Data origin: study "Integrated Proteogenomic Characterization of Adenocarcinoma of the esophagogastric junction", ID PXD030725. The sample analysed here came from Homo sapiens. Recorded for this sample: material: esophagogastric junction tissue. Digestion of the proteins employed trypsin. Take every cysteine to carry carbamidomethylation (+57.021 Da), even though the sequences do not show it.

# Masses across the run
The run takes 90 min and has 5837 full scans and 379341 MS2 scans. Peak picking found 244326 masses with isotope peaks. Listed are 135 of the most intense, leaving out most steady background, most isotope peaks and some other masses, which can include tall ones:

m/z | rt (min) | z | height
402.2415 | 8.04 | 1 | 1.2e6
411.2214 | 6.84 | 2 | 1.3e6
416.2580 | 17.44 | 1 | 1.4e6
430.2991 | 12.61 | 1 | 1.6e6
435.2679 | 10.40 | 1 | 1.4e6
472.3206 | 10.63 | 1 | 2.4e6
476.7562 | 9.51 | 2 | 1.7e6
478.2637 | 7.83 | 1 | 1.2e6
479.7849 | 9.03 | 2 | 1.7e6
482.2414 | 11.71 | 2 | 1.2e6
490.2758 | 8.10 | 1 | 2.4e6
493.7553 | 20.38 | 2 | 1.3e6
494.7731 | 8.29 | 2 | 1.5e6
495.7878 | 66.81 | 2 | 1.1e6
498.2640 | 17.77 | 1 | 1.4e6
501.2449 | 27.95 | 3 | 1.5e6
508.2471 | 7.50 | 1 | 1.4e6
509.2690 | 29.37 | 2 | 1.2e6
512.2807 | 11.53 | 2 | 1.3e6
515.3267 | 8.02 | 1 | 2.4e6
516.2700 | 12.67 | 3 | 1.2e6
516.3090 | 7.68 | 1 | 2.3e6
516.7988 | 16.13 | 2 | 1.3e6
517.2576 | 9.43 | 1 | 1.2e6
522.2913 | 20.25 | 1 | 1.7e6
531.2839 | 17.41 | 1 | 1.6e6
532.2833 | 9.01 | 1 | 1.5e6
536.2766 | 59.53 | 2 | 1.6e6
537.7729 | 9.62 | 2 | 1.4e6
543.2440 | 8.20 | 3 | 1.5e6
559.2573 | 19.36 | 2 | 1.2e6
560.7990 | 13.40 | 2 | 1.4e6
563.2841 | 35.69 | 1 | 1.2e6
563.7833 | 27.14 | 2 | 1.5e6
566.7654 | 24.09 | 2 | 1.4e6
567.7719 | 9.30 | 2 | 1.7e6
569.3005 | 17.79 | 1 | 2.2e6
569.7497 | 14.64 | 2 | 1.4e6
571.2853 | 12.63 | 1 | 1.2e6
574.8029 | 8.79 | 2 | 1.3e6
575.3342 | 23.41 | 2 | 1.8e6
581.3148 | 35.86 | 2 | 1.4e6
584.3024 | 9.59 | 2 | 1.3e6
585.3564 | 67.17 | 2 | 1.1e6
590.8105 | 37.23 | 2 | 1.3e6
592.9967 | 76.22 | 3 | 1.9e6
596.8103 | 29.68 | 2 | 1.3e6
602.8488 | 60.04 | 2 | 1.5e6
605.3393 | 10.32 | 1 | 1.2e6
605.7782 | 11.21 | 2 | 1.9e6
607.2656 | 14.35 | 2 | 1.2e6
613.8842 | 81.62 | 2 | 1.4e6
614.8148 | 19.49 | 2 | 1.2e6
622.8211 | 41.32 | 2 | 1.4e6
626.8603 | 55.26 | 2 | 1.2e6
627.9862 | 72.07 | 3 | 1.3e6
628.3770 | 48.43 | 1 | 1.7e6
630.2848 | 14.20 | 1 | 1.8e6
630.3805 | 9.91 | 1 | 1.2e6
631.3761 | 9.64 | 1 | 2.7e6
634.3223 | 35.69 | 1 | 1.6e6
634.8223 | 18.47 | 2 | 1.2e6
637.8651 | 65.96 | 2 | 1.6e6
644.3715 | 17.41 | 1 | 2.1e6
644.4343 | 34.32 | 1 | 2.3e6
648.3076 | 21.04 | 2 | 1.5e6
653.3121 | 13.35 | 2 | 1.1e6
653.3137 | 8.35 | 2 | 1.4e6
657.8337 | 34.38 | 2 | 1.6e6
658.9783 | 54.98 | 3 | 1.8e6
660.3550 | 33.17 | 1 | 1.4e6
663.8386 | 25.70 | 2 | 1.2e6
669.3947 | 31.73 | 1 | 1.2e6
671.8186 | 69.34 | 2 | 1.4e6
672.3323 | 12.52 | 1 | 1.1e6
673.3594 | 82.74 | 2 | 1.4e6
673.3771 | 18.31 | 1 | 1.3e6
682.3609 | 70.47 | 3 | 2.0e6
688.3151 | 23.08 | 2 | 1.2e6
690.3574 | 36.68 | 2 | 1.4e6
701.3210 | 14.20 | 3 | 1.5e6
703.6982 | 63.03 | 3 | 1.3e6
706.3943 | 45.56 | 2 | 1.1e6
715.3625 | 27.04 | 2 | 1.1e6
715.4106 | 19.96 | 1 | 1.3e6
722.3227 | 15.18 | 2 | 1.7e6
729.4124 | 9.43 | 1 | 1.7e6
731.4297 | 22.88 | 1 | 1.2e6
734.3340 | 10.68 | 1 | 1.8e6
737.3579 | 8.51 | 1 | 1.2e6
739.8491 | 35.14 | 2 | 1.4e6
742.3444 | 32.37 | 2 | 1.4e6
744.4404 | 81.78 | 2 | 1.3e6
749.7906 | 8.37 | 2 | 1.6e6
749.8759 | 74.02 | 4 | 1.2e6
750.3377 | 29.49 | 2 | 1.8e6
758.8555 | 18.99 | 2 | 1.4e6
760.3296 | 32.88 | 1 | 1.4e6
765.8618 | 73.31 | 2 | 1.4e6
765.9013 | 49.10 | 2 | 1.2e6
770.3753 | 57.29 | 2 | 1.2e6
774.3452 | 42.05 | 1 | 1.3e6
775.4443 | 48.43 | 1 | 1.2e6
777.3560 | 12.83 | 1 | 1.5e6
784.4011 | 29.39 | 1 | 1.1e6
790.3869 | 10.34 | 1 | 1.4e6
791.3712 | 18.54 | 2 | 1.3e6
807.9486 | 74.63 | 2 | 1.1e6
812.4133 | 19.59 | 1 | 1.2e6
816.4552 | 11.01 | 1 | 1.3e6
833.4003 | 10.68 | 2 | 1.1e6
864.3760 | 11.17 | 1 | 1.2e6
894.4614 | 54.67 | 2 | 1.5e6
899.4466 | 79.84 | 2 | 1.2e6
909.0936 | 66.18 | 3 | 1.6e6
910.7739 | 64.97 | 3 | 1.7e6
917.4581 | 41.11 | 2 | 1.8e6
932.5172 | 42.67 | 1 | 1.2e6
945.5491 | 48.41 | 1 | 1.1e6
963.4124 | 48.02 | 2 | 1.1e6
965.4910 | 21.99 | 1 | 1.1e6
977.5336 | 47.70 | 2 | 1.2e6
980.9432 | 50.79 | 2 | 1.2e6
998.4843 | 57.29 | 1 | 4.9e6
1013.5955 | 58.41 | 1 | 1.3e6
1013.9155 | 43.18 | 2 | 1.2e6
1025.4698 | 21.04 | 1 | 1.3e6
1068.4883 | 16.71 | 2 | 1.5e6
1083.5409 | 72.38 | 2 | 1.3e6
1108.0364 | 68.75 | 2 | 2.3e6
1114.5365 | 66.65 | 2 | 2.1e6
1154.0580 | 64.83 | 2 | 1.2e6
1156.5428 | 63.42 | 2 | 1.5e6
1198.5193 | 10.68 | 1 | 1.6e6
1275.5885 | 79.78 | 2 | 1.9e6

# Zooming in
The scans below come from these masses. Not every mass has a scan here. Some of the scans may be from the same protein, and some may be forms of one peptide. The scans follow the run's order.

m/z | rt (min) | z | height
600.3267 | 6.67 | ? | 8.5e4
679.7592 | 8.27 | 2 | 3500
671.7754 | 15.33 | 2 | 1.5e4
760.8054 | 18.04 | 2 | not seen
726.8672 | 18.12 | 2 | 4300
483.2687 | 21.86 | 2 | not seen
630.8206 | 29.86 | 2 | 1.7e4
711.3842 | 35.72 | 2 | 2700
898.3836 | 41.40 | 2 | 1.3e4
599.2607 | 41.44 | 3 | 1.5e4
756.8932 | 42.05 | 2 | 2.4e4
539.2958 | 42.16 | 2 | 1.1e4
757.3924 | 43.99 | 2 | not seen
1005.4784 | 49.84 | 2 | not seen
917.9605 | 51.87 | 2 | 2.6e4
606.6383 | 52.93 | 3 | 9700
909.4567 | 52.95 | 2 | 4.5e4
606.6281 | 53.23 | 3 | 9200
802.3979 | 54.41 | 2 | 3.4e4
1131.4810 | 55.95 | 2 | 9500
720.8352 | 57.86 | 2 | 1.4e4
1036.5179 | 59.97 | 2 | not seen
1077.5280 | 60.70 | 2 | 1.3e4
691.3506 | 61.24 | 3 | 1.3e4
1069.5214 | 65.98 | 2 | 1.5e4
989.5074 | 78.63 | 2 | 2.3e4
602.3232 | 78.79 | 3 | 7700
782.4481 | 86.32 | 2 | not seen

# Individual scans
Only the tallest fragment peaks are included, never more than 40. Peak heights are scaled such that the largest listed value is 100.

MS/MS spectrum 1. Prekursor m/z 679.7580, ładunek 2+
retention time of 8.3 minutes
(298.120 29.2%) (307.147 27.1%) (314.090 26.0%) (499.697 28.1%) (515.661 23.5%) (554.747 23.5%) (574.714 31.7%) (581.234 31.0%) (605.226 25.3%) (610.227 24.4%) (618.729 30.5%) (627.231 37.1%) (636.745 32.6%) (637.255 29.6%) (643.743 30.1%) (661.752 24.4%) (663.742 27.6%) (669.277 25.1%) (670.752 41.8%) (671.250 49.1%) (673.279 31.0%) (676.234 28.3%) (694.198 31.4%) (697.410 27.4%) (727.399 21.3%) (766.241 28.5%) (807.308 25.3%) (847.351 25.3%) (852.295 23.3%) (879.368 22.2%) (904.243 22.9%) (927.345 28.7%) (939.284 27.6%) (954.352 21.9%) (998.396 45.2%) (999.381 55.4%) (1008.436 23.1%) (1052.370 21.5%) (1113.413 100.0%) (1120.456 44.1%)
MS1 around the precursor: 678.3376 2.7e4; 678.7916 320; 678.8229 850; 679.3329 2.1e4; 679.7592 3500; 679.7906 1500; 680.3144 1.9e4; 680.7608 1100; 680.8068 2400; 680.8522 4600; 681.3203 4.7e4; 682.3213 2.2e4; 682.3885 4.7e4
Explained peaks: {"307.147": "y2 +CK", "998.396": "y8", "499.697": "y8++", "1113.413": "y9 +D", "939.284": "b9", "1052.370": "b10 +I", "1120.456": "y10-CH4SO", "627.231": "y11-H2O++", "670.752": "precursor-H2O++", "671.250": "precursor-NH3++"}
Proposed peptide: SSADSNM[Oxidation]DDICK
Confidence: 90%

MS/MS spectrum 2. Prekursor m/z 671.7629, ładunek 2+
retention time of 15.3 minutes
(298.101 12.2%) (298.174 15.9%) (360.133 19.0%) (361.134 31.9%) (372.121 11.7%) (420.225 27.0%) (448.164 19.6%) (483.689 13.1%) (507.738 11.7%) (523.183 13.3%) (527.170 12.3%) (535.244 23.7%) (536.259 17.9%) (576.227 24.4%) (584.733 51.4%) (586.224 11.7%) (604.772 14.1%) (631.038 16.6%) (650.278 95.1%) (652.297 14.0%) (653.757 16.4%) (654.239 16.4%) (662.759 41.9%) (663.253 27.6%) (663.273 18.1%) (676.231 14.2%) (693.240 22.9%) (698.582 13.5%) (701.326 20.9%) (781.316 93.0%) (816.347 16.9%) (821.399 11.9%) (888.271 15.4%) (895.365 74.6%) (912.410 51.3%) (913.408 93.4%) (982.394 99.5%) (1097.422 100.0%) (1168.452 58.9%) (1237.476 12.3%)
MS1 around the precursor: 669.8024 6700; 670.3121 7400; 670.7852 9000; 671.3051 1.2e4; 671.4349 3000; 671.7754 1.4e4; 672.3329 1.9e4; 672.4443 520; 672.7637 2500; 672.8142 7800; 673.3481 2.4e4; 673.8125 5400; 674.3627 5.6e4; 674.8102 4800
Explained peaks: {"420.225": "y3 +ICK", "535.244": "y4 +D", "650.278": "y5 +D", "781.316": "y6 +M", "895.365": "y7 +N", "982.394": "y8 +S", "1097.422": "y9 +D", "1168.452": "y10 +A", "584.733": "y10++", "361.134": "b4", "448.164": "b5 +S", "693.240": "b7 +NM", "576.227": "y10-NH3++", "1237.476": "y11-H2O", "676.231": "b7-NH3", "662.759": "precursor-H2O++", "663.253": "precursor-NH3++"}
Proposed peptide: SSADSNMDDICK
Confidence: 99%

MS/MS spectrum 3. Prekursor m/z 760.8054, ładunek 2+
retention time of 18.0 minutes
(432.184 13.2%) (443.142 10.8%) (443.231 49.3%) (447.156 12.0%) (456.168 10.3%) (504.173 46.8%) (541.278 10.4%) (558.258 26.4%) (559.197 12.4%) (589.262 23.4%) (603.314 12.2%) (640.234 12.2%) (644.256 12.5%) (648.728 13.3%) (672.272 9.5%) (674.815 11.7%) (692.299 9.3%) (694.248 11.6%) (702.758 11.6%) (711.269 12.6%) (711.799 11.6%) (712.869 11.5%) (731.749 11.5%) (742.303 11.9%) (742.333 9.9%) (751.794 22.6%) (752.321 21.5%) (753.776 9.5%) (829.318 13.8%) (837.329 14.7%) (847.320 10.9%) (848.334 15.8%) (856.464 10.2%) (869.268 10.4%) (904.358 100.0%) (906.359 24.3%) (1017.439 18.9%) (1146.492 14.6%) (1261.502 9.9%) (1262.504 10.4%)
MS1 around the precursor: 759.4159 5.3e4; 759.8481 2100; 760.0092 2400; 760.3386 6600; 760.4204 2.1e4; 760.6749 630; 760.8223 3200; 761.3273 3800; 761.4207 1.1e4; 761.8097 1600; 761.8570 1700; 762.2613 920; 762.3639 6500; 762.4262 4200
Explained peaks: {"443.231": "y5", "558.258": "y6 +N[Deamidated]", "847.320": "y8 +CE", "904.358": "y9 +G", "1017.439": "y10 +L", "1146.492": "y11 +E", "1261.502": "y12 +D", "711.269": "y13++ +C", "504.173": "b4", "829.318": "y8-H2O", "702.758": "y13-NH3++", "751.794": "precursor-H2O++", "1262.504": "y12 isotope"}
Proposed peptide: VCDELGCEN[Deamidated]GPGGR
Confidence: 99%

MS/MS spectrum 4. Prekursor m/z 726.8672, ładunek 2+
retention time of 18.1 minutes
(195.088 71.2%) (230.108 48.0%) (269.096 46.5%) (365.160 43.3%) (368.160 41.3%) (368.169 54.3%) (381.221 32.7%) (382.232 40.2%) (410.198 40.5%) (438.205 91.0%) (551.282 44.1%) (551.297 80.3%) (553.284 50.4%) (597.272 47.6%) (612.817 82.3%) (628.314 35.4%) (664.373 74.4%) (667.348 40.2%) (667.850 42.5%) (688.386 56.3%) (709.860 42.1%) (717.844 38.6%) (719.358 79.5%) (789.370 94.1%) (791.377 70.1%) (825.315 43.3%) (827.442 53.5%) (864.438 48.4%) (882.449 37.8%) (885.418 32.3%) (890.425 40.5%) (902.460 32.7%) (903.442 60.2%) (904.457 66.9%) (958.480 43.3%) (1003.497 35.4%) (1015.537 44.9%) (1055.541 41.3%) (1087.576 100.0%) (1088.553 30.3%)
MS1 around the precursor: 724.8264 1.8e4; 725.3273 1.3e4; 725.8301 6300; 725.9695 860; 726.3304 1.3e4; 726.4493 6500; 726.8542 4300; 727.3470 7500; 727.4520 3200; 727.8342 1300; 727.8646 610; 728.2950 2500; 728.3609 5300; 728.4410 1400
Explained peaks: {"381.221": "y3 +PHK", "789.370": "y6 +YMN", "902.460": "y7 +L", "1015.537": "y8 +I", "438.205": "b4", "551.297": "b5 +I", "664.373": "b6 +L", "827.442": "b7 +Y", "958.480": "b8 +M", "885.418": "y7-NH3", "667.850": "y11-NH3++"}
Proposed peptide: TQHAILYMNPHK
Confidence: 99%

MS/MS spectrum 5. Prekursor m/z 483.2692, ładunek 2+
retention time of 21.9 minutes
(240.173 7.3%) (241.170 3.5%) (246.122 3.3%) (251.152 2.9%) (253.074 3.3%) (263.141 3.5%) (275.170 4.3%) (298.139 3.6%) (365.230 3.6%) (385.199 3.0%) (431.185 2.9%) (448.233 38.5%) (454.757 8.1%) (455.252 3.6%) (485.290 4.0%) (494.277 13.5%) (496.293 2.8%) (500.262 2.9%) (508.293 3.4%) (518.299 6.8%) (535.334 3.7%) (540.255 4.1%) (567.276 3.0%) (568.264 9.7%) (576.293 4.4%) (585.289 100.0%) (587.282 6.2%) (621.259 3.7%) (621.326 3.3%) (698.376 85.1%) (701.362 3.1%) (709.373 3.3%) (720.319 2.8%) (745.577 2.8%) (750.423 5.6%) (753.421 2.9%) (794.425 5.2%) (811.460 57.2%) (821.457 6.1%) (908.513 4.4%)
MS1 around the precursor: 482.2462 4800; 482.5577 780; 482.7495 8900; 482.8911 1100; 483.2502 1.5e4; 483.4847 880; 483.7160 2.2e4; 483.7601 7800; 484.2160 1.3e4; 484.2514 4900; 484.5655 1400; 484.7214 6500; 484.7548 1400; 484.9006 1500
Explained peaks: {"448.233": "y3 +CLR", "585.289": "y4 +H", "698.376": "y5 +L", "811.460": "y6 +L", "908.513": "y7 +P", "454.757": "y7++", "568.264": "y4-NH3", "794.425": "y6-NH3", "240.173": "a3", "251.152": "int. LH"}
Proposed peptide: GPLLHCLR
Confidence: 99%

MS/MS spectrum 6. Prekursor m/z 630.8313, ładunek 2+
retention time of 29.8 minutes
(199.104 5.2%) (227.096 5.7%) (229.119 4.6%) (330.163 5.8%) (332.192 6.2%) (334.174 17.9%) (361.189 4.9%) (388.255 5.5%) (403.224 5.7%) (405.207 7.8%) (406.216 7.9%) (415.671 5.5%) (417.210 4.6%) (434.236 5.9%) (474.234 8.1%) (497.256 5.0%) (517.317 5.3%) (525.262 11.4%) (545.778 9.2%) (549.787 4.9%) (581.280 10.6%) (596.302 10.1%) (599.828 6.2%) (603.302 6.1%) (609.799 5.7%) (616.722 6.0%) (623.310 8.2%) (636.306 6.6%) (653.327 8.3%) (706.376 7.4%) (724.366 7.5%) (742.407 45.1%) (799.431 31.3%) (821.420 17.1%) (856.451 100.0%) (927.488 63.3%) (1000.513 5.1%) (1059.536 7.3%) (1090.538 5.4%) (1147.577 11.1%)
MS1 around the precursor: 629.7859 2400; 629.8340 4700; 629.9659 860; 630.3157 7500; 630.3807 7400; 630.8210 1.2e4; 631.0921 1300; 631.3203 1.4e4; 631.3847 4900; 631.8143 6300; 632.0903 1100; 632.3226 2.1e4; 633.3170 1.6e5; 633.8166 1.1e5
Explained peaks: {"332.192": "y3 +QGK", "403.224": "y4 +A", "742.407": "y7 +PEL", "799.431": "y8 +G", "856.451": "y9 +G", "927.488": "y10 +A", "1090.538": "y11 +Y", "545.778": "y11++", "1147.577": "y12 +G", "334.174": "b3 +LGY", "405.207": "b4 +A", "596.302": "int. PELAQG"}
Proposed peptide: LGYAGGPELAQGK
Confidence: 99%

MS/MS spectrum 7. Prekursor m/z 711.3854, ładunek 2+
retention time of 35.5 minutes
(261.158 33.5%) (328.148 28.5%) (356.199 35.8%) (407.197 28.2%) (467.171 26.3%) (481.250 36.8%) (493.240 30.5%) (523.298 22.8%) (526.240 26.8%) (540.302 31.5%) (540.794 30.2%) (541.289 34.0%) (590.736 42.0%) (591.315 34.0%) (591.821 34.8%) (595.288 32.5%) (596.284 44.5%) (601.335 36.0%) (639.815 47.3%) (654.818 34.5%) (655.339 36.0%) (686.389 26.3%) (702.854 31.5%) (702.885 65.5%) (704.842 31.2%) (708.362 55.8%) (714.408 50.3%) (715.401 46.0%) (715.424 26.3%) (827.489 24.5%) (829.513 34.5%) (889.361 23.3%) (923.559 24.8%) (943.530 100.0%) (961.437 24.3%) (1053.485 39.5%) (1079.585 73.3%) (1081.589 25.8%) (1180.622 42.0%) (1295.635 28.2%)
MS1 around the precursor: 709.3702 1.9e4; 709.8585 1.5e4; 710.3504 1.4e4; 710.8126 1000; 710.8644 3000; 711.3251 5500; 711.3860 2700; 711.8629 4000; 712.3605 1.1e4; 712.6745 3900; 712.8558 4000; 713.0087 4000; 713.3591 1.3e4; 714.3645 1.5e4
Explained peaks: {"601.335": "y5", "714.408": "y6 +I", "827.489": "y7 +I", "1079.585": "y9 +HD", "540.302": "y9++", "1180.622": "y10 +T", "595.288": "b5", "708.362": "b6 +I", "356.199": "y3-NH3", "702.885": "precursor-NH3++"}
Proposed peptide: LQTHDIIEVPTR
Confidence: 90%

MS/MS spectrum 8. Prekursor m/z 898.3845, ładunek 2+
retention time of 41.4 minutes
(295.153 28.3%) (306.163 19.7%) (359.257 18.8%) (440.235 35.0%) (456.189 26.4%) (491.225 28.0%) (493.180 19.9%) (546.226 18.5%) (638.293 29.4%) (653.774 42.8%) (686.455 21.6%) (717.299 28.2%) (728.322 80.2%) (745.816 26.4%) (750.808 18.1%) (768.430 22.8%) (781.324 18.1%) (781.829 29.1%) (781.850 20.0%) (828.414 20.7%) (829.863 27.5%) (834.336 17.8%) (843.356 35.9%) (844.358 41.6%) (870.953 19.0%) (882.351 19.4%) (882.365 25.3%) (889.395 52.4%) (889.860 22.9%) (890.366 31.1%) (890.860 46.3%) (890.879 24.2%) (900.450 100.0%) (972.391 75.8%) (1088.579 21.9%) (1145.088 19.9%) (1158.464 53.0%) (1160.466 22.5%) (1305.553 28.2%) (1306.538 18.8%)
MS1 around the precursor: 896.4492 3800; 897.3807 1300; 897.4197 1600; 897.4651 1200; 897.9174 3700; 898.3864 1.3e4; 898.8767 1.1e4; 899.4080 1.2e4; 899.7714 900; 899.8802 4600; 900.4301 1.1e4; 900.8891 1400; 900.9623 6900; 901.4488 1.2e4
Explained peaks: {"440.235": "y3 +QHR", "728.322": "y5 +CQ", "843.356": "y6 +D", "972.391": "y7 +E", "1158.464": "y8 +W", "1305.553": "y9 +F", "717.299": "y10++ +Q", "745.816": "y11++ +G", "781.324": "y12++ +A", "491.225": "b5", "638.293": "b6 +F", "295.153": "y2-NH3", "889.395": "precursor-H2O++", "889.860": "precursor-NH3++", "781.829": "y12++ isotope", "890.366": "precursor-NH3++ isotope"}
Proposed peptide: FSAGQFWEDCQQHR
Confidence: 99%

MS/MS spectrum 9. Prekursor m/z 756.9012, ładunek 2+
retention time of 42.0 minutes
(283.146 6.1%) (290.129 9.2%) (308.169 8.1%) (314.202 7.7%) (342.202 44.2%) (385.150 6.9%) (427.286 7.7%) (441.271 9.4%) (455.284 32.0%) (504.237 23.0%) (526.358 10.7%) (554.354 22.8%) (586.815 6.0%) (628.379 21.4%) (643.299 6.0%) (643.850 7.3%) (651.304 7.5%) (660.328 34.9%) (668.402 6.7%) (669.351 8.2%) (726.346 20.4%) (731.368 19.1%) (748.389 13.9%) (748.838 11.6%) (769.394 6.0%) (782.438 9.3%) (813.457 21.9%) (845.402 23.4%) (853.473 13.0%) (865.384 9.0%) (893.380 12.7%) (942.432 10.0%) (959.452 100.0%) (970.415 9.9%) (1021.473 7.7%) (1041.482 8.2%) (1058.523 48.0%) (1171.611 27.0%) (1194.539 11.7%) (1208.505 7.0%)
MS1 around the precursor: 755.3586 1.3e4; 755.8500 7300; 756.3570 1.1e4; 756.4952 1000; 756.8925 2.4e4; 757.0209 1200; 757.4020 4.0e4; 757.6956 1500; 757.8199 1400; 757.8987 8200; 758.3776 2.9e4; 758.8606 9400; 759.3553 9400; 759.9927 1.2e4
Explained peaks: {"504.237": "y4", "660.328": "y6 +GV", "731.368": "y7 +A", "845.402": "y8 +N", "959.452": "y9 +N", "1058.523": "y10 +V", "1171.611": "y11 +L", "342.202": "b3 +LDI", "455.284": "b4 +L", "554.354": "b5 +V", "668.402": "b6 +N", "782.438": "b7 +N", "853.473": "b8 +A", "643.299": "y6-NH3", "942.432": "y9-NH3", "1041.482": "y10-NH3", "314.202": "a3", "526.358": "a5", "748.389": "precursor-NH3++", "441.271": "int. DILV"}
Proposed peptide: LDILVNNAGVNNEK
Confidence: 99%

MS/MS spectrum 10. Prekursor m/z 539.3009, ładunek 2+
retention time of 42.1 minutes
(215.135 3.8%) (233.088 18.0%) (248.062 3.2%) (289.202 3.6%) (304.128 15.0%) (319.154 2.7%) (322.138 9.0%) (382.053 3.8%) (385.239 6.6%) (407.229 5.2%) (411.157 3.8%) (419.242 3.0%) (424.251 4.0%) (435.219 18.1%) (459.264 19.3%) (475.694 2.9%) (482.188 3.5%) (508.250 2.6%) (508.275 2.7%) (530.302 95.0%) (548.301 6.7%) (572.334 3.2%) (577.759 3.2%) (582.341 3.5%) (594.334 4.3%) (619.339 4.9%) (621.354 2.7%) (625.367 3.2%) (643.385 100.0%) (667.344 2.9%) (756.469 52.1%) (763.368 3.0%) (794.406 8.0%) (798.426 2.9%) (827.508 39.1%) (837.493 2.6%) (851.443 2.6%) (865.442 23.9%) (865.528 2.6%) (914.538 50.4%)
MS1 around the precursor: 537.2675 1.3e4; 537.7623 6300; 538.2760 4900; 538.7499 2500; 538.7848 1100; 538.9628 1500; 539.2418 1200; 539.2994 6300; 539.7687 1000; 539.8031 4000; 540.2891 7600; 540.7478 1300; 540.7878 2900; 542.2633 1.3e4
Explained peaks: {"459.264": "y4", "530.302": "y5 +A", "643.385": "y6 +L", "756.469": "y7 +L", "827.508": "y8 +A", "914.538": "y9 +S", "322.138": "b3 +YSA", "435.219": "b4 +L", "548.301": "b5 +L", "619.339": "b6 +A", "233.088": "b2-H2O", "304.128": "b3-H2O", "407.229": "a4"}
Proposed peptide: YSALLAGNLR
Confidence: 99%

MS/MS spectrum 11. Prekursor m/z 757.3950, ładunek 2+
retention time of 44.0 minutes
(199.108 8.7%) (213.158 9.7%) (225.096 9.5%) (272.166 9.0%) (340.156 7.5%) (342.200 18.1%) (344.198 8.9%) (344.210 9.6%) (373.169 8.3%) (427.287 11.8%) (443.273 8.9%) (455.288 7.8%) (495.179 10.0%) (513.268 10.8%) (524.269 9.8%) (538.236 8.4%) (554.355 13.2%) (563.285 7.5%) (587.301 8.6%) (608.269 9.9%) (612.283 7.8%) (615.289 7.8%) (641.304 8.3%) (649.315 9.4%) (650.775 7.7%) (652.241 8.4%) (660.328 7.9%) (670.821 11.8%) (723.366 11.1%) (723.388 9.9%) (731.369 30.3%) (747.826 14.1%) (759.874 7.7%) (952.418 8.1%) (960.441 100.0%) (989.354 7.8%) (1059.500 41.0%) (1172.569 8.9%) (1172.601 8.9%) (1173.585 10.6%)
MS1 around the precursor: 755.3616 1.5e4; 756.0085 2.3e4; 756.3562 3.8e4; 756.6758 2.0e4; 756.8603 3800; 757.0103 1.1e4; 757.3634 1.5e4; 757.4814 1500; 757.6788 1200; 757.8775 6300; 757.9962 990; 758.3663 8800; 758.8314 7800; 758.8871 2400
Against scan 9, this peptide measures about 0.99 Da heavier. Shared peaks include that scan's b3, b4, b5, y6 and y7. Shifted by that mass: that scan's y9 to 960.441, y10 to 1059.500, y11 to 1172.601.
Explained peaks: {"660.328": "y6", "731.369": "y7 +A", "960.441": "y9 +NN[Deamidated]", "1059.500": "y10 +V", "1172.601": "y11 +L", "342.200": "b3 +LDI", "455.288": "b4 +L", "554.355": "b5 +V", "373.169": "y3-NH3", "213.158": "int. LV"}
Proposed peptide: LDILVNN[Deamidated]AGVNNEK
Confidence: 60%
Lower-ranked matches: LDILVN[Deamidated]NAGVNNEK, probability 20%
Too few site-determining ions to place the modification firmly.

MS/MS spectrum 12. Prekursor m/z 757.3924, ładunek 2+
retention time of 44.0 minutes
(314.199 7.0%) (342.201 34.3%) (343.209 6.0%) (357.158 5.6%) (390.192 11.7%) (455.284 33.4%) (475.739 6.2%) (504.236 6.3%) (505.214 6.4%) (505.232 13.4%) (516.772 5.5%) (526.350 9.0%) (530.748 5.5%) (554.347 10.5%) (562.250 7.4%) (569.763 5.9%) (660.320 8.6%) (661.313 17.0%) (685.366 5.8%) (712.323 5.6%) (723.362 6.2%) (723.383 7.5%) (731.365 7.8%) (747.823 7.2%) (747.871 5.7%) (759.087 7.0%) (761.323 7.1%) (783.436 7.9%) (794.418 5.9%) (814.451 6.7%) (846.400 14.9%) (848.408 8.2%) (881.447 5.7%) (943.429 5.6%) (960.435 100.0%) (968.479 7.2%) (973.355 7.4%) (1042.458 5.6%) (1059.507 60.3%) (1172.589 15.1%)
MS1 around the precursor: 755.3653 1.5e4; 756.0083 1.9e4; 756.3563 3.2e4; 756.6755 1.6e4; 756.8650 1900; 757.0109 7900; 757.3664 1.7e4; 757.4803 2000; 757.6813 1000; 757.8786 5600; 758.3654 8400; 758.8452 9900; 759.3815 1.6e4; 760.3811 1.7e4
Against scan 9, the neutral mass is about 0.98 Da heavier. The peaks in common include scan 9's b3, b4, b5, y4, y6 and y7. Moved by the same mass: that scan's b7 to 783.436, y8 to 846.400, y9 to 960.435, y10 to 1059.507, y11 to 1172.589.
Explained peaks: {"390.192": "y3 +NEK", "504.236": "y4 +N", "660.320": "y6 +GV", "731.365": "y7 +A", "846.400": "y8 +N[Deamidated]", "960.435": "y9 +N", "1059.507": "y10 +V", "1172.589": "y11 +L", "342.201": "b3 +LDI", "455.284": "b4 +L", "554.347": "b5 +V", "783.436": "b7 +NN[Deamidated]", "943.429": "y9-NH3"}
Proposed peptide: LDILVNN[Deamidated]AGVNNEK
Confidence: 70%
Lower-ranked matches: LDILVNNAGVN[Deamidated]NEK, probability 20%
Too few site-determining ions to place the modification firmly.

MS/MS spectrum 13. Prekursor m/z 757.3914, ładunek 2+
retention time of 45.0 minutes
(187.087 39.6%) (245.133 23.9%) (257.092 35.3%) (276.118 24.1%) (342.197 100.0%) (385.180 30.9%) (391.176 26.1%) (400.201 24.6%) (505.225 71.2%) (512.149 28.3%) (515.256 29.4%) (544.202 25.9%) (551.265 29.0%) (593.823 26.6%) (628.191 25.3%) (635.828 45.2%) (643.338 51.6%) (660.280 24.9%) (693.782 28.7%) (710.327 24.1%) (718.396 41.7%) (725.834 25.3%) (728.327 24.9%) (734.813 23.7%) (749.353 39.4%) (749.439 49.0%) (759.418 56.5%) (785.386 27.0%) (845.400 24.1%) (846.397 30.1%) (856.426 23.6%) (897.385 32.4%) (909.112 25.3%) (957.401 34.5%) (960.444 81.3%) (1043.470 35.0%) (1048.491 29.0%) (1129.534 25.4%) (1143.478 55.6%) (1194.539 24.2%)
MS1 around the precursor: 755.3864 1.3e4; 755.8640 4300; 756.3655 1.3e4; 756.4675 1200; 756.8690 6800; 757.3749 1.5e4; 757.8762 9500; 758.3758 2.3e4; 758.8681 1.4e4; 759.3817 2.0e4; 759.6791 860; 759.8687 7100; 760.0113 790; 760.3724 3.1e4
Explained peaks: no ion series assigned
Proposed peptide: no confident match

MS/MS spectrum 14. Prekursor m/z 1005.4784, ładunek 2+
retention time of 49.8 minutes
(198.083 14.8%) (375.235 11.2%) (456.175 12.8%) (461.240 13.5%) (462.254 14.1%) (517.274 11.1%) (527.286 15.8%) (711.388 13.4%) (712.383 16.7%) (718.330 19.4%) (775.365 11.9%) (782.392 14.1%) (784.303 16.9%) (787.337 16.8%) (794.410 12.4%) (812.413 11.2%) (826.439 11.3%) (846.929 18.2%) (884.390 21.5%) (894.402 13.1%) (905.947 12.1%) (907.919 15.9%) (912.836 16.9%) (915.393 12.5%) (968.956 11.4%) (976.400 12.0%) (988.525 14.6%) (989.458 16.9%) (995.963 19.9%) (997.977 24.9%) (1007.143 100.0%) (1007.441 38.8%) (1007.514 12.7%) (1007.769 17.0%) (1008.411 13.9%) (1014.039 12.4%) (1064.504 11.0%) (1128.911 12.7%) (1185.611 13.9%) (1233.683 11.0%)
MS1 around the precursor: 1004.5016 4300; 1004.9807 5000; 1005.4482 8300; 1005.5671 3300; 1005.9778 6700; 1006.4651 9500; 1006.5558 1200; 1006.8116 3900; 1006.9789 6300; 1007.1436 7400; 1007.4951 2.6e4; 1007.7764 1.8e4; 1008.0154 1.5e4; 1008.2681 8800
Explained peaks: {"884.390": "y17++"}
Proposed peptide: ELYVQGGGDCPEMSVGAIK
Confidence: 60%
Lower-ranked matches: KQM[Oxidation]AVGSGLRFCYYASR, probability 10%
The evidence is split between these peptides.

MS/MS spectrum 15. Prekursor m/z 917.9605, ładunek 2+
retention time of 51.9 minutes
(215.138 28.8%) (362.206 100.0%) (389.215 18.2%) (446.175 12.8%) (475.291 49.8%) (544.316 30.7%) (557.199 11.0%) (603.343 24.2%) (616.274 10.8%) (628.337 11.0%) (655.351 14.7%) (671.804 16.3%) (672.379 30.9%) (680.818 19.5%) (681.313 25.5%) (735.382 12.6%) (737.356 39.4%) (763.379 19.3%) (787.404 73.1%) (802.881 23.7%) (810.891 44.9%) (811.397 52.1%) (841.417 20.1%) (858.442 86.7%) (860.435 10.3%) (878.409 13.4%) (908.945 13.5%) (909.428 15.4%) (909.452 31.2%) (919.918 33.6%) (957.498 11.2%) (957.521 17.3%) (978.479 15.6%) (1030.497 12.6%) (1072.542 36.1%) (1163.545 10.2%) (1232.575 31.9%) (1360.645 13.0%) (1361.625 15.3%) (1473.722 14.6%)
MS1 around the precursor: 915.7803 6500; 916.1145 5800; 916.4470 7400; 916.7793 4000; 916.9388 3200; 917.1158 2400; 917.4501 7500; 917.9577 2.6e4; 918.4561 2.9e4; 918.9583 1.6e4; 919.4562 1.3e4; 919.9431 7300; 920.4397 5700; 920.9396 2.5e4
Explained peaks: {"544.316": "y4", "672.379": "y5 +Q", "787.404": "y6 +D", "858.442": "y7 +A", "957.521": "y8 +V", "1072.542": "y9 +D", "1232.575": "y10 +C", "1360.645": "y11 +Q", "680.818": "y11++", "1473.722": "y12 +I", "737.356": "y12++", "810.891": "y13++ +F", "215.138": "b2 +TL", "362.206": "b3 +F", "475.291": "b4 +I", "603.343": "b5 +Q", "763.379": "b6 +C", "878.409": "b7 +D", "1163.545": "b10 +VAD", "655.351": "y5-NH3", "841.417": "y7-NH3", "671.804": "y11-H2O++", "1030.497": "b9-H2O", "735.382": "a6", "908.945": "precursor-H2O++", "909.452": "precursor-NH3++", "389.215": "int. FIQ", "681.313": "y11++ isotope", "811.397": "y13++ isotope"}
Proposed peptide: TLFIQCDVADQQQLR
Confidence: 99%

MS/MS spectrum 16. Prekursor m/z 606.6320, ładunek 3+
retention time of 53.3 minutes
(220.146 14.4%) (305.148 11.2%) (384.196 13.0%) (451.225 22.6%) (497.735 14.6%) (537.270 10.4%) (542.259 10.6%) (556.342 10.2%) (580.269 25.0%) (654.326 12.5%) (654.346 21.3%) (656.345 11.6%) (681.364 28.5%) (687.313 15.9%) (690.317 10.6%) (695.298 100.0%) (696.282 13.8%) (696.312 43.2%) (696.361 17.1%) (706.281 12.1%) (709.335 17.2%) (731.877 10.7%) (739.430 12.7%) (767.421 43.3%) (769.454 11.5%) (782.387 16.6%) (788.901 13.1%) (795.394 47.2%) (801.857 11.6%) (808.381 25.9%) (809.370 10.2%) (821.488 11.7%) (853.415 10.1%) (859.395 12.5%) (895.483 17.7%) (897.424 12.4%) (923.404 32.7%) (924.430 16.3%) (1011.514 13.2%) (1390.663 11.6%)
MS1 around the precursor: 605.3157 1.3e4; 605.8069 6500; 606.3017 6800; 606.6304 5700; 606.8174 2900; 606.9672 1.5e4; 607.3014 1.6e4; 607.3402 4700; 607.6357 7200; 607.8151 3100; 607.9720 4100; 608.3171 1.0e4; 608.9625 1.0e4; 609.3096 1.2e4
Explained peaks: {"451.225": "y3 +EFR", "580.269": "y4 +E", "695.298": "y5 +D", "808.381": "y6 +L", "923.404": "y7 +D", "1390.663": "y11", "795.394": "y13++ +AK", "654.346": "b6", "767.421": "b7 +L", "895.483": "b8 +Q", "687.313": "y11-NH3++", "739.430": "a7"}
Proposed peptide: LDAKPELQDLDEEFR
Confidence: 99%

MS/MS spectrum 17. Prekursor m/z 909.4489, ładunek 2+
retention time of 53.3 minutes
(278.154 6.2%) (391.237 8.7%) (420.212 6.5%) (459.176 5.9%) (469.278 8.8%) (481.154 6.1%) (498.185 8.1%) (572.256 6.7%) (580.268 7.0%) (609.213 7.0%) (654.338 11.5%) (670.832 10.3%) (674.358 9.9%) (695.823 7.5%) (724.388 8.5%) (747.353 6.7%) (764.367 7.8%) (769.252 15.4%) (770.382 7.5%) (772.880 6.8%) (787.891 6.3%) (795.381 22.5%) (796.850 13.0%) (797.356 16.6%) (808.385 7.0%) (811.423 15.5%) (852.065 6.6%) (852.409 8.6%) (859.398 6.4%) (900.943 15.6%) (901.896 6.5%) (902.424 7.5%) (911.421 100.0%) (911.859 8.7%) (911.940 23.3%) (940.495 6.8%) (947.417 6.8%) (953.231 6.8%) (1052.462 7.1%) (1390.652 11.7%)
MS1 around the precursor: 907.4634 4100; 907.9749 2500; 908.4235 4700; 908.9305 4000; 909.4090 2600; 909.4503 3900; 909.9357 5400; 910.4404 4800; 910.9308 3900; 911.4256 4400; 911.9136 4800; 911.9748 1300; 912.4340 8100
Same neutral mass as scan 16, in a different charge state and at about the same time. Recurring here: scan 16's b6, y4, y6, y11 and y13++.
Explained peaks: {"580.268": "y4", "808.385": "y6 +LD", "1390.652": "y11", "695.823": "y11++", "795.381": "y13++ +AK", "654.338": "b6", "900.943": "precursor-NH3++"}
Proposed peptide: LDAKPELQDLDEEFR
Confidence: 90%

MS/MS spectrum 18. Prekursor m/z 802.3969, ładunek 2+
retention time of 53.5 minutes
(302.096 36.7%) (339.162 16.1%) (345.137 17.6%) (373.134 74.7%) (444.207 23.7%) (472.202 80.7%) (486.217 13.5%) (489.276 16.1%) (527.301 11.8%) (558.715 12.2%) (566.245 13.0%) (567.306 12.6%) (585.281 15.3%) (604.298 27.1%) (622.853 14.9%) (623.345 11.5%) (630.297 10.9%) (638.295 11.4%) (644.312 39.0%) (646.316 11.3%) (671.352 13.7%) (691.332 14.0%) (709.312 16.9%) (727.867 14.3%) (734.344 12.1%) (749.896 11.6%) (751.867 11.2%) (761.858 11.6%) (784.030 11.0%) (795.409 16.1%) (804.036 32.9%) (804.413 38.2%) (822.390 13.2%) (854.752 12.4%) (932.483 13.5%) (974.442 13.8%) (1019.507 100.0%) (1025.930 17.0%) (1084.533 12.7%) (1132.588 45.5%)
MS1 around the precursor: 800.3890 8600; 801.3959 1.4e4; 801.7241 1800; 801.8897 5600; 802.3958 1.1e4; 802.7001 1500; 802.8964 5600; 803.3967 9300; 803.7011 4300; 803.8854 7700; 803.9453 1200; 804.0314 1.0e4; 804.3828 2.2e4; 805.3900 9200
Explained peaks: {"489.276": "y4", "604.298": "y5 +D", "691.332": "y6 +S", "804.413": "y7 +I", "932.483": "y8 +Q", "1019.507": "y9 +S", "1132.588": "y10 +I", "302.096": "b3 +DEG", "373.134": "b4 +A", "472.202": "b5 +V", "585.281": "b6 +I", "671.352": "y13-H2O++", "345.137": "a4", "444.207": "a5"}
Proposed peptide: DEGAVISQISDISNR
Confidence: 99%

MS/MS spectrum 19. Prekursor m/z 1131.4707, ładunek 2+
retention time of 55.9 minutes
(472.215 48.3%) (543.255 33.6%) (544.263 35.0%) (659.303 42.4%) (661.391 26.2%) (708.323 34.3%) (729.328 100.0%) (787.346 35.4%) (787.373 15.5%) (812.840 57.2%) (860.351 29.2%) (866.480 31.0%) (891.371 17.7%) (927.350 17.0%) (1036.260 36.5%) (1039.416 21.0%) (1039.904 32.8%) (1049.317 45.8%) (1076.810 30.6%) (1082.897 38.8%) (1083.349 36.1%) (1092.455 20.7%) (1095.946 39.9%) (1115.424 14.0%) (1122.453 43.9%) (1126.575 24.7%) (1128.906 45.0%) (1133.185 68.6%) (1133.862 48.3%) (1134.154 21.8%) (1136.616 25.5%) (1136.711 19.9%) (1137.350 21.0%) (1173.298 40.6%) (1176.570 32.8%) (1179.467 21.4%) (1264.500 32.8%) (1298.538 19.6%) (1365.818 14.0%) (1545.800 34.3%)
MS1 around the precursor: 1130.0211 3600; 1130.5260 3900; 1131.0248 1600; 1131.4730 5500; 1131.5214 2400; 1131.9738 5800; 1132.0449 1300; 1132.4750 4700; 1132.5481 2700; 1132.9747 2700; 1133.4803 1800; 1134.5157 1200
Explained peaks: {"891.371": "y9", "1264.500": "y14", "860.351": "y18++", "1039.416": "y21++ +GWD", "1095.946": "y22++ +L", "543.255": "b5", "729.328": "b6 +W", "472.215": "y4-H2O", "1122.453": "precursor-H2O++"}
Proposed peptide: ALGWDWGPDGGDSGEGSAGEGER
Confidence: 90%

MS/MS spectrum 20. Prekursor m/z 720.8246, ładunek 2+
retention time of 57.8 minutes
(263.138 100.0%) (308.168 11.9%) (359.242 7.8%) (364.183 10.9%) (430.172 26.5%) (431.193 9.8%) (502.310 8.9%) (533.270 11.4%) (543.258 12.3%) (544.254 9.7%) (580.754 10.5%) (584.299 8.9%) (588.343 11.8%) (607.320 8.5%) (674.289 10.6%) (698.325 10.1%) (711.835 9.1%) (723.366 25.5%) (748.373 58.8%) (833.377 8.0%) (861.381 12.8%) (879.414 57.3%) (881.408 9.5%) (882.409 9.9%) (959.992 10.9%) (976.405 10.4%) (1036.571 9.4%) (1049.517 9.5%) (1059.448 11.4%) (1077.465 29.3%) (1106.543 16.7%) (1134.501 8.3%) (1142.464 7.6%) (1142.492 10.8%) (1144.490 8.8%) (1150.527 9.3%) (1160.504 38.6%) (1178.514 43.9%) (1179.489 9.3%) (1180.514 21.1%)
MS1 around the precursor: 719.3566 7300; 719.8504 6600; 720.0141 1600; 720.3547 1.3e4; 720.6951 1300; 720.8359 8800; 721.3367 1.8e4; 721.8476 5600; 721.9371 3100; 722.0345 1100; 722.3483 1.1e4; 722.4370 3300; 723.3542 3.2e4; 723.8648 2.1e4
Explained peaks: {"263.138": "y2 +PF", "364.183": "y3 +T", "308.168": "b3 +GIH", "698.325": "b6 +FQD", "861.381": "b7 +Y", "431.193": "b7++", "976.405": "b8 +D", "1077.465": "b9 +T", "1178.514": "b10 +T", "1059.448": "b9-H2O", "1160.504": "b10-H2O", "580.754": "b10-H2O++"}
Proposed peptide: GIHFQDYDTTPF
Confidence: 99%

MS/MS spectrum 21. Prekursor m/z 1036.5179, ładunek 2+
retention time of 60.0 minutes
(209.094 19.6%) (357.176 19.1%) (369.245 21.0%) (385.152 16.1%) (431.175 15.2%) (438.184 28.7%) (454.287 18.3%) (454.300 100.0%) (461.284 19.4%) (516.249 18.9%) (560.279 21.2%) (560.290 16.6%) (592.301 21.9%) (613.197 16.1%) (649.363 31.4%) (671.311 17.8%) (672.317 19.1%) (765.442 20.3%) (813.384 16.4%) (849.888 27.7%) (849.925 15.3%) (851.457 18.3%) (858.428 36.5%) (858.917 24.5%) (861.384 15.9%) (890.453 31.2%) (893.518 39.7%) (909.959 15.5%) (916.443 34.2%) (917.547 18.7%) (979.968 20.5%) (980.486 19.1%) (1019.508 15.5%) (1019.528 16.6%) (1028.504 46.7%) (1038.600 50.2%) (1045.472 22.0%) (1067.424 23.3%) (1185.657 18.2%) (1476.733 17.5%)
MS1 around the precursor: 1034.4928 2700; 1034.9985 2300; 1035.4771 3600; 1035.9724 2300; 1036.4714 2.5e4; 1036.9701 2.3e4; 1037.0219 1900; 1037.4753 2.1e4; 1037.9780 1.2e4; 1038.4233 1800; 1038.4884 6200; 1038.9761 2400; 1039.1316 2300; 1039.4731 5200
Explained peaks: {"454.300": "y4", "858.428": "y14++", "979.968": "y16++ +QD", "357.176": "b3 +IQD", "671.311": "b5 +WQ", "461.284": "int. HIPI"}
Proposed peptide: IQDWQSMYQSTHIPIPK
Confidence: 90%

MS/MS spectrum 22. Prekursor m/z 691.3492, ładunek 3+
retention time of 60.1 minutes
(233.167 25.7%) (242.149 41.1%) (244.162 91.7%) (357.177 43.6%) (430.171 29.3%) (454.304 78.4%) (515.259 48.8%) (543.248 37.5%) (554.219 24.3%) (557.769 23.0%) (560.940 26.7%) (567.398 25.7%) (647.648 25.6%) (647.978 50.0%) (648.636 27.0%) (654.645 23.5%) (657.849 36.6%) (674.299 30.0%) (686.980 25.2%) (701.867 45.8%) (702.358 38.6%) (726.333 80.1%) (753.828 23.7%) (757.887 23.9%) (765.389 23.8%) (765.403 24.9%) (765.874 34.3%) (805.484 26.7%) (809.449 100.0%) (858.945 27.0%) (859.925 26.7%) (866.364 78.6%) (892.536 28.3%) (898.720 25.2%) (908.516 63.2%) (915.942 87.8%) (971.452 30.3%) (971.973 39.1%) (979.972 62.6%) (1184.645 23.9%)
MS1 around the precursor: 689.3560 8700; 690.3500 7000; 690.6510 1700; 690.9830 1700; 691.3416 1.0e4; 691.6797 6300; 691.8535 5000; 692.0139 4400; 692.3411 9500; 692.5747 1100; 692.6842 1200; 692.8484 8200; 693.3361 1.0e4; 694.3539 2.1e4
The same neutral mass as scan 21, in a different charge state and at about the same time. The peaks in common include that scan's b3, y4 and y16++.
Explained peaks: {"244.162": "y2 +PK", "454.304": "y4 +PI", "805.484": "y7 +THI", "892.536": "y8 +S", "657.849": "y11++ +MYQ", "765.389": "y13++ +QS", "915.942": "y15++ +DW", "979.972": "y16++ +Q", "242.149": "b2 +IQ", "357.177": "b3 +D", "543.248": "b4 +W", "971.452": "y16-NH3++", "515.259": "a4", "430.171": "int. QDW"}
Proposed peptide: IQDWQSMYQSTHIPIPK
Confidence: 99%

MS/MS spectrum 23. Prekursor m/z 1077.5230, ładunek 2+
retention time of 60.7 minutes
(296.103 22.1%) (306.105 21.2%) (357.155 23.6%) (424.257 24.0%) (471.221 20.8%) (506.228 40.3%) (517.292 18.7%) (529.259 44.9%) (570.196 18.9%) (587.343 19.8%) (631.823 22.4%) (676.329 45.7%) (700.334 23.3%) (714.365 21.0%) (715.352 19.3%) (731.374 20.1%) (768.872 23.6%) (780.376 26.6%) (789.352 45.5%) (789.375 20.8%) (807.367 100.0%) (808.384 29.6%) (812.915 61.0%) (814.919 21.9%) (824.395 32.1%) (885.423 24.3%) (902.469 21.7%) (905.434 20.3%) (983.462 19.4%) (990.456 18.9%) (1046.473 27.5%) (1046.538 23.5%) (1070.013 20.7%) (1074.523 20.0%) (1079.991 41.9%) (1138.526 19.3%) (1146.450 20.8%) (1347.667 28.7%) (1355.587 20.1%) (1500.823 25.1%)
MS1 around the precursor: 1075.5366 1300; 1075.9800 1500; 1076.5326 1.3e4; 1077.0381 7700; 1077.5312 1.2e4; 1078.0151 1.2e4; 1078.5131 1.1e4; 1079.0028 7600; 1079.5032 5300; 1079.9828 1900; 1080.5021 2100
Explained peaks: {"824.395": "y7", "1347.667": "y12", "506.228": "b5", "676.329": "b7 +GL", "807.367": "b8 +M", "1074.523": "b11 +PVA", "789.352": "b8-H2O", "1046.538": "a11"}
Proposed peptide: M[Oxidation]SSLAGLMPVAQQPVYCASK
Confidence: 65%

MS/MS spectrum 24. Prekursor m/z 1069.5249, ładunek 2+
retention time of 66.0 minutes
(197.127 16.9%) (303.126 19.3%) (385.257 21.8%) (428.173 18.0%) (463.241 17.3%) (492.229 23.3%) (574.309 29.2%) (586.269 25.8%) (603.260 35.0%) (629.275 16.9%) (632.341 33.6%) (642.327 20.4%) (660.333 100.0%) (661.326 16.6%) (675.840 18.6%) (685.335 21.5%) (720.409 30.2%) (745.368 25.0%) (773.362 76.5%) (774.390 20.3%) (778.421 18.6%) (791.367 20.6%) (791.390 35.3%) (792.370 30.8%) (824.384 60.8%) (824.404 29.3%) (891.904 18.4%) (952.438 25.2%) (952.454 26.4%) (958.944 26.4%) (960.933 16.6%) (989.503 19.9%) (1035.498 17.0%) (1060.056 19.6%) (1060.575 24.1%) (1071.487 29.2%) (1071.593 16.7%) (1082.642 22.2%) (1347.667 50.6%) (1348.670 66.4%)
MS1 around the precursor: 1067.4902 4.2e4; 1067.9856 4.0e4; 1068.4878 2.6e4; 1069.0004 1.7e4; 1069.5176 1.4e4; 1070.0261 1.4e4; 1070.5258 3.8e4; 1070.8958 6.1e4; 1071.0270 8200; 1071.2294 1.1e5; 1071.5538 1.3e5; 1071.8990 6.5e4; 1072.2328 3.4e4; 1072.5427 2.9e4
Explained peaks: {"824.404": "y7", "952.454": "y8 +Q", "1347.667": "y12", "660.333": "b7", "791.390": "b8 +M", "642.327": "b7-H2O", "773.362": "b8-H2O", "632.341": "a7", "1348.670": "y12 isotope"}
Proposed peptide: MSSLAGLMPVAQQPVYCASK
Confidence: 60%

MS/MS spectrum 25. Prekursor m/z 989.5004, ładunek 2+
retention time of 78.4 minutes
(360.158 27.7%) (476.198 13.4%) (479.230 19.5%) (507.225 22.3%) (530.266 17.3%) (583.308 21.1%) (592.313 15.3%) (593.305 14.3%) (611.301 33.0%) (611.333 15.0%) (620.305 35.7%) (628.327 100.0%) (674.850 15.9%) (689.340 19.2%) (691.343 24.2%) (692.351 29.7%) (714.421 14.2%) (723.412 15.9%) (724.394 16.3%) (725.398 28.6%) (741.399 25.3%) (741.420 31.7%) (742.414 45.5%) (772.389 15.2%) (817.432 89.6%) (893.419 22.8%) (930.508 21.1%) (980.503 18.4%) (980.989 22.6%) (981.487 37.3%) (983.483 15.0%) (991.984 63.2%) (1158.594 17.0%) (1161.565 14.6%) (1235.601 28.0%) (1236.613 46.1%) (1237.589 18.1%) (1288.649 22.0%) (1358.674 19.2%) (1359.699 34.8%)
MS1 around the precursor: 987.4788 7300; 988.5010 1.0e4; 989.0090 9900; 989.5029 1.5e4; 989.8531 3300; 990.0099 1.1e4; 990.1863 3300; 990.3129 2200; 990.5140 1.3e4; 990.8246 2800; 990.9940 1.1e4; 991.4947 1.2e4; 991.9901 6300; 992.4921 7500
Explained peaks: {"817.432": "y7", "930.508": "y8 +L", "1158.594": "y10 +NN", "1358.674": "y12 +AE", "360.158": "b3 +MLD", "507.225": "b4 +F", "620.305": "b5 +L", "691.343": "b6 +A", "1161.565": "b10", "479.230": "a4", "592.313": "a5", "980.503": "precursor-H2O++", "980.989": "precursor-NH3++", "981.487": "precursor-NH3++ isotope"}
Proposed peptide: MLDFLAENNLCGQAILR
Confidence: 90%

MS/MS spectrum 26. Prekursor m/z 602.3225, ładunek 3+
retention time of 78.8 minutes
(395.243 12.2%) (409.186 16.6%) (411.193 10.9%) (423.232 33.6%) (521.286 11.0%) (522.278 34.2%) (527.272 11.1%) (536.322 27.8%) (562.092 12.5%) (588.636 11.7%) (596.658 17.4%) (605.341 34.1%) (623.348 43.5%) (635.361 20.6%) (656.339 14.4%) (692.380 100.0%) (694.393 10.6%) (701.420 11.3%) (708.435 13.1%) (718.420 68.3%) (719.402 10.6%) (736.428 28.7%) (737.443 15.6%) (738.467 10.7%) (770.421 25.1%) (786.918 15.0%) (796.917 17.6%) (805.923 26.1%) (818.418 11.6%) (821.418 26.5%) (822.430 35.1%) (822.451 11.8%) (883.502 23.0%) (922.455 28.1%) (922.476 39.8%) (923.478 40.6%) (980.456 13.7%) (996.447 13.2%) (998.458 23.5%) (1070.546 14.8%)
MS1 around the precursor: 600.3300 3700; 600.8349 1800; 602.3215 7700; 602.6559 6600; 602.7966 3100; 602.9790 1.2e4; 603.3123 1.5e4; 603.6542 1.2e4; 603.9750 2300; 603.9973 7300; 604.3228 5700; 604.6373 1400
Explained peaks: {"409.186": "y3 +MMK", "522.278": "y4 +L", "635.361": "y5 +I", "692.380": "y6 +G", "821.418": "y7 +E", "922.476": "y8 +T", "423.232": "b4", "536.322": "b5 +I", "623.348": "b6 +S", "736.428": "b7 +I", "883.502": "b8 +F", "786.918": "y14-H2O++", "605.341": "b6-H2O", "718.420": "b7-H2O", "708.435": "a7", "596.658": "precursor-NH3+++", "923.478": "y8 isotope"}
Proposed peptide: LTHAISIFTEGILMMK
Confidence: 99%

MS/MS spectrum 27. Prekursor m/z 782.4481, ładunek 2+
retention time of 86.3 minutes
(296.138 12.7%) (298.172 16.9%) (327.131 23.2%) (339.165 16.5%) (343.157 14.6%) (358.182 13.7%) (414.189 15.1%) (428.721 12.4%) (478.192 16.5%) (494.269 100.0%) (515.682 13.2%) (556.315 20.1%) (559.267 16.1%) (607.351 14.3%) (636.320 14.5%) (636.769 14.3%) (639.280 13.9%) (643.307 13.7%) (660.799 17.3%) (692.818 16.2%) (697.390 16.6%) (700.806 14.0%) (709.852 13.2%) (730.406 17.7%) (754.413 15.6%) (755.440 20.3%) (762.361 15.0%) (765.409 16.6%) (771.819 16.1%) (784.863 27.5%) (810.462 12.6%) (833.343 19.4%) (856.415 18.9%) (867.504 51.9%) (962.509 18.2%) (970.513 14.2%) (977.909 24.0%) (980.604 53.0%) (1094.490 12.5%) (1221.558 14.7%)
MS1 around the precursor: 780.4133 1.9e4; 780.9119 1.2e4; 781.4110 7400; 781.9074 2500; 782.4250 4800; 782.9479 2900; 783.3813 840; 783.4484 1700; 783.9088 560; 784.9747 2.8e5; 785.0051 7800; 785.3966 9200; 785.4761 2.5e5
Explained peaks: {"494.269": "y5", "607.351": "y6 +L", "754.413": "y7 +F", "867.504": "y8 +I", "980.604": "y9 +L", "414.189": "b4", "697.390": "b7 +AVL", "810.462": "b8 +I", "339.165": "b3-H2O"}
Proposed peptide: NIEGAVLIFLPGLAH
Confidence: 90%

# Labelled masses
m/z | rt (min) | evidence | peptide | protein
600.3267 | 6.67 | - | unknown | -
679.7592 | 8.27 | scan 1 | SSADSNM[Oxidation]DDICK | WASHC5
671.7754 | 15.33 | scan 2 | SSADSNMDDICK | WASHC5
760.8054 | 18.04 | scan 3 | VCDELGCEN[Deamidated]GPGGR | DHX29
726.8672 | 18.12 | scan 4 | TQHAILYMNPHK | DHX29
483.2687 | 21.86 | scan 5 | GPLLHCLR | SLC27A3
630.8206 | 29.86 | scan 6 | LGYAGGPELAQGK | SLC27A3
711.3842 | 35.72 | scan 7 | LQTHDIIEVPTR | WASHC5
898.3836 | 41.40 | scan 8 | FSAGQFWEDCQQHR | SLC27A3
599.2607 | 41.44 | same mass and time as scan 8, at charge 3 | FSAGQFWEDCQQHR | SLC27A3
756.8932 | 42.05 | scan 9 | LDILVNNAGVNNEK | HPGD
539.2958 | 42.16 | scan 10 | YSALLAGNLR | SLC27A3
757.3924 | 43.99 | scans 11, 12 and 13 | LDILVNN[Deamidated]AGVNNEK (site uncertain) | HPGD
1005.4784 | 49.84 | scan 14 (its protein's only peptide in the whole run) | ELYVQGGGDCPEMSVGAIK (uncertain) | HMCN2, if the peptide is right (rests on one peptide)
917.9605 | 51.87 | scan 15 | TLFIQCDVADQQQLR | HPGD
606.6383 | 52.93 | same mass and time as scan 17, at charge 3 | LDAKPELQDLDEEFR | WASHC5
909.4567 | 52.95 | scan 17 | LDAKPELQDLDEEFR | WASHC5
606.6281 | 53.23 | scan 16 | LDAKPELQDLDEEFR | WASHC5
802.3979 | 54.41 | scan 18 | DEGAVISQISDISNR | TACC1
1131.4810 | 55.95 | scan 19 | ALGWDWGPDGGDSGEGSAGEGER | SLC27A3
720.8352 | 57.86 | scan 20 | GIHFQDYDTTPF | HPGD
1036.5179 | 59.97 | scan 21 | IQDWQSMYQSTHIPIPK | WASHC5
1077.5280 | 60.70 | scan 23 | M[Oxidation]SSLAGLMPVAQQPVYCASK (uncertain) | HPGD, if the peptide is right
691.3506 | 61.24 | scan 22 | IQDWQSMYQSTHIPIPK | WASHC5
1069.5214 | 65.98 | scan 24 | MSSLAGLMPVAQQPVYCASK (uncertain) | HPGD, if the peptide is right
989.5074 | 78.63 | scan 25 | MLDFLAENNLCGQAILR | WASHC5
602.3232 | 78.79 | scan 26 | LTHAISIFTEGILMMK | WASHC5
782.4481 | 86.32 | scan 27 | NIEGAVLIFLPGLAH | DHX29

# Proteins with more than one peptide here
- Scans 1, 2, 7, 16, 17, 21, 22, 25 and 26: 6 peptides of WASH complex subunit 5 (WASHC5, Q12768). These scans cover residues 1-17, 71-85, 177-188, 644-655, 676-691 and 794-810 of its 1159 residues.
- Scans 3, 4 and 27: 3 peptides of ATP-dependent RNA helicase DHX29 (DHX29, Q7Z478). These scans cover residues 642-655, 833-844 and 865-879 of its 1369 residues.
- Scans 5, 6, 8, 10 and 19: 5 peptides of Long-chain fatty acid transport protein 3 (SLC27A3, Q5K4L6). These scans cover residues 110-132, 204-211, 355-368, 499-511 and 673-682 of its 683 residues.
- Scans 9, 11, 12, 15 and 20: 3 peptides of 15-hydroxyprostaglandin dehydrogenase [NAD(+)] (HPGD, P15428). These scans cover residues 58-72, 85-98 and 250-261 of its 266 residues. Scans 23 and 24 may belong here too.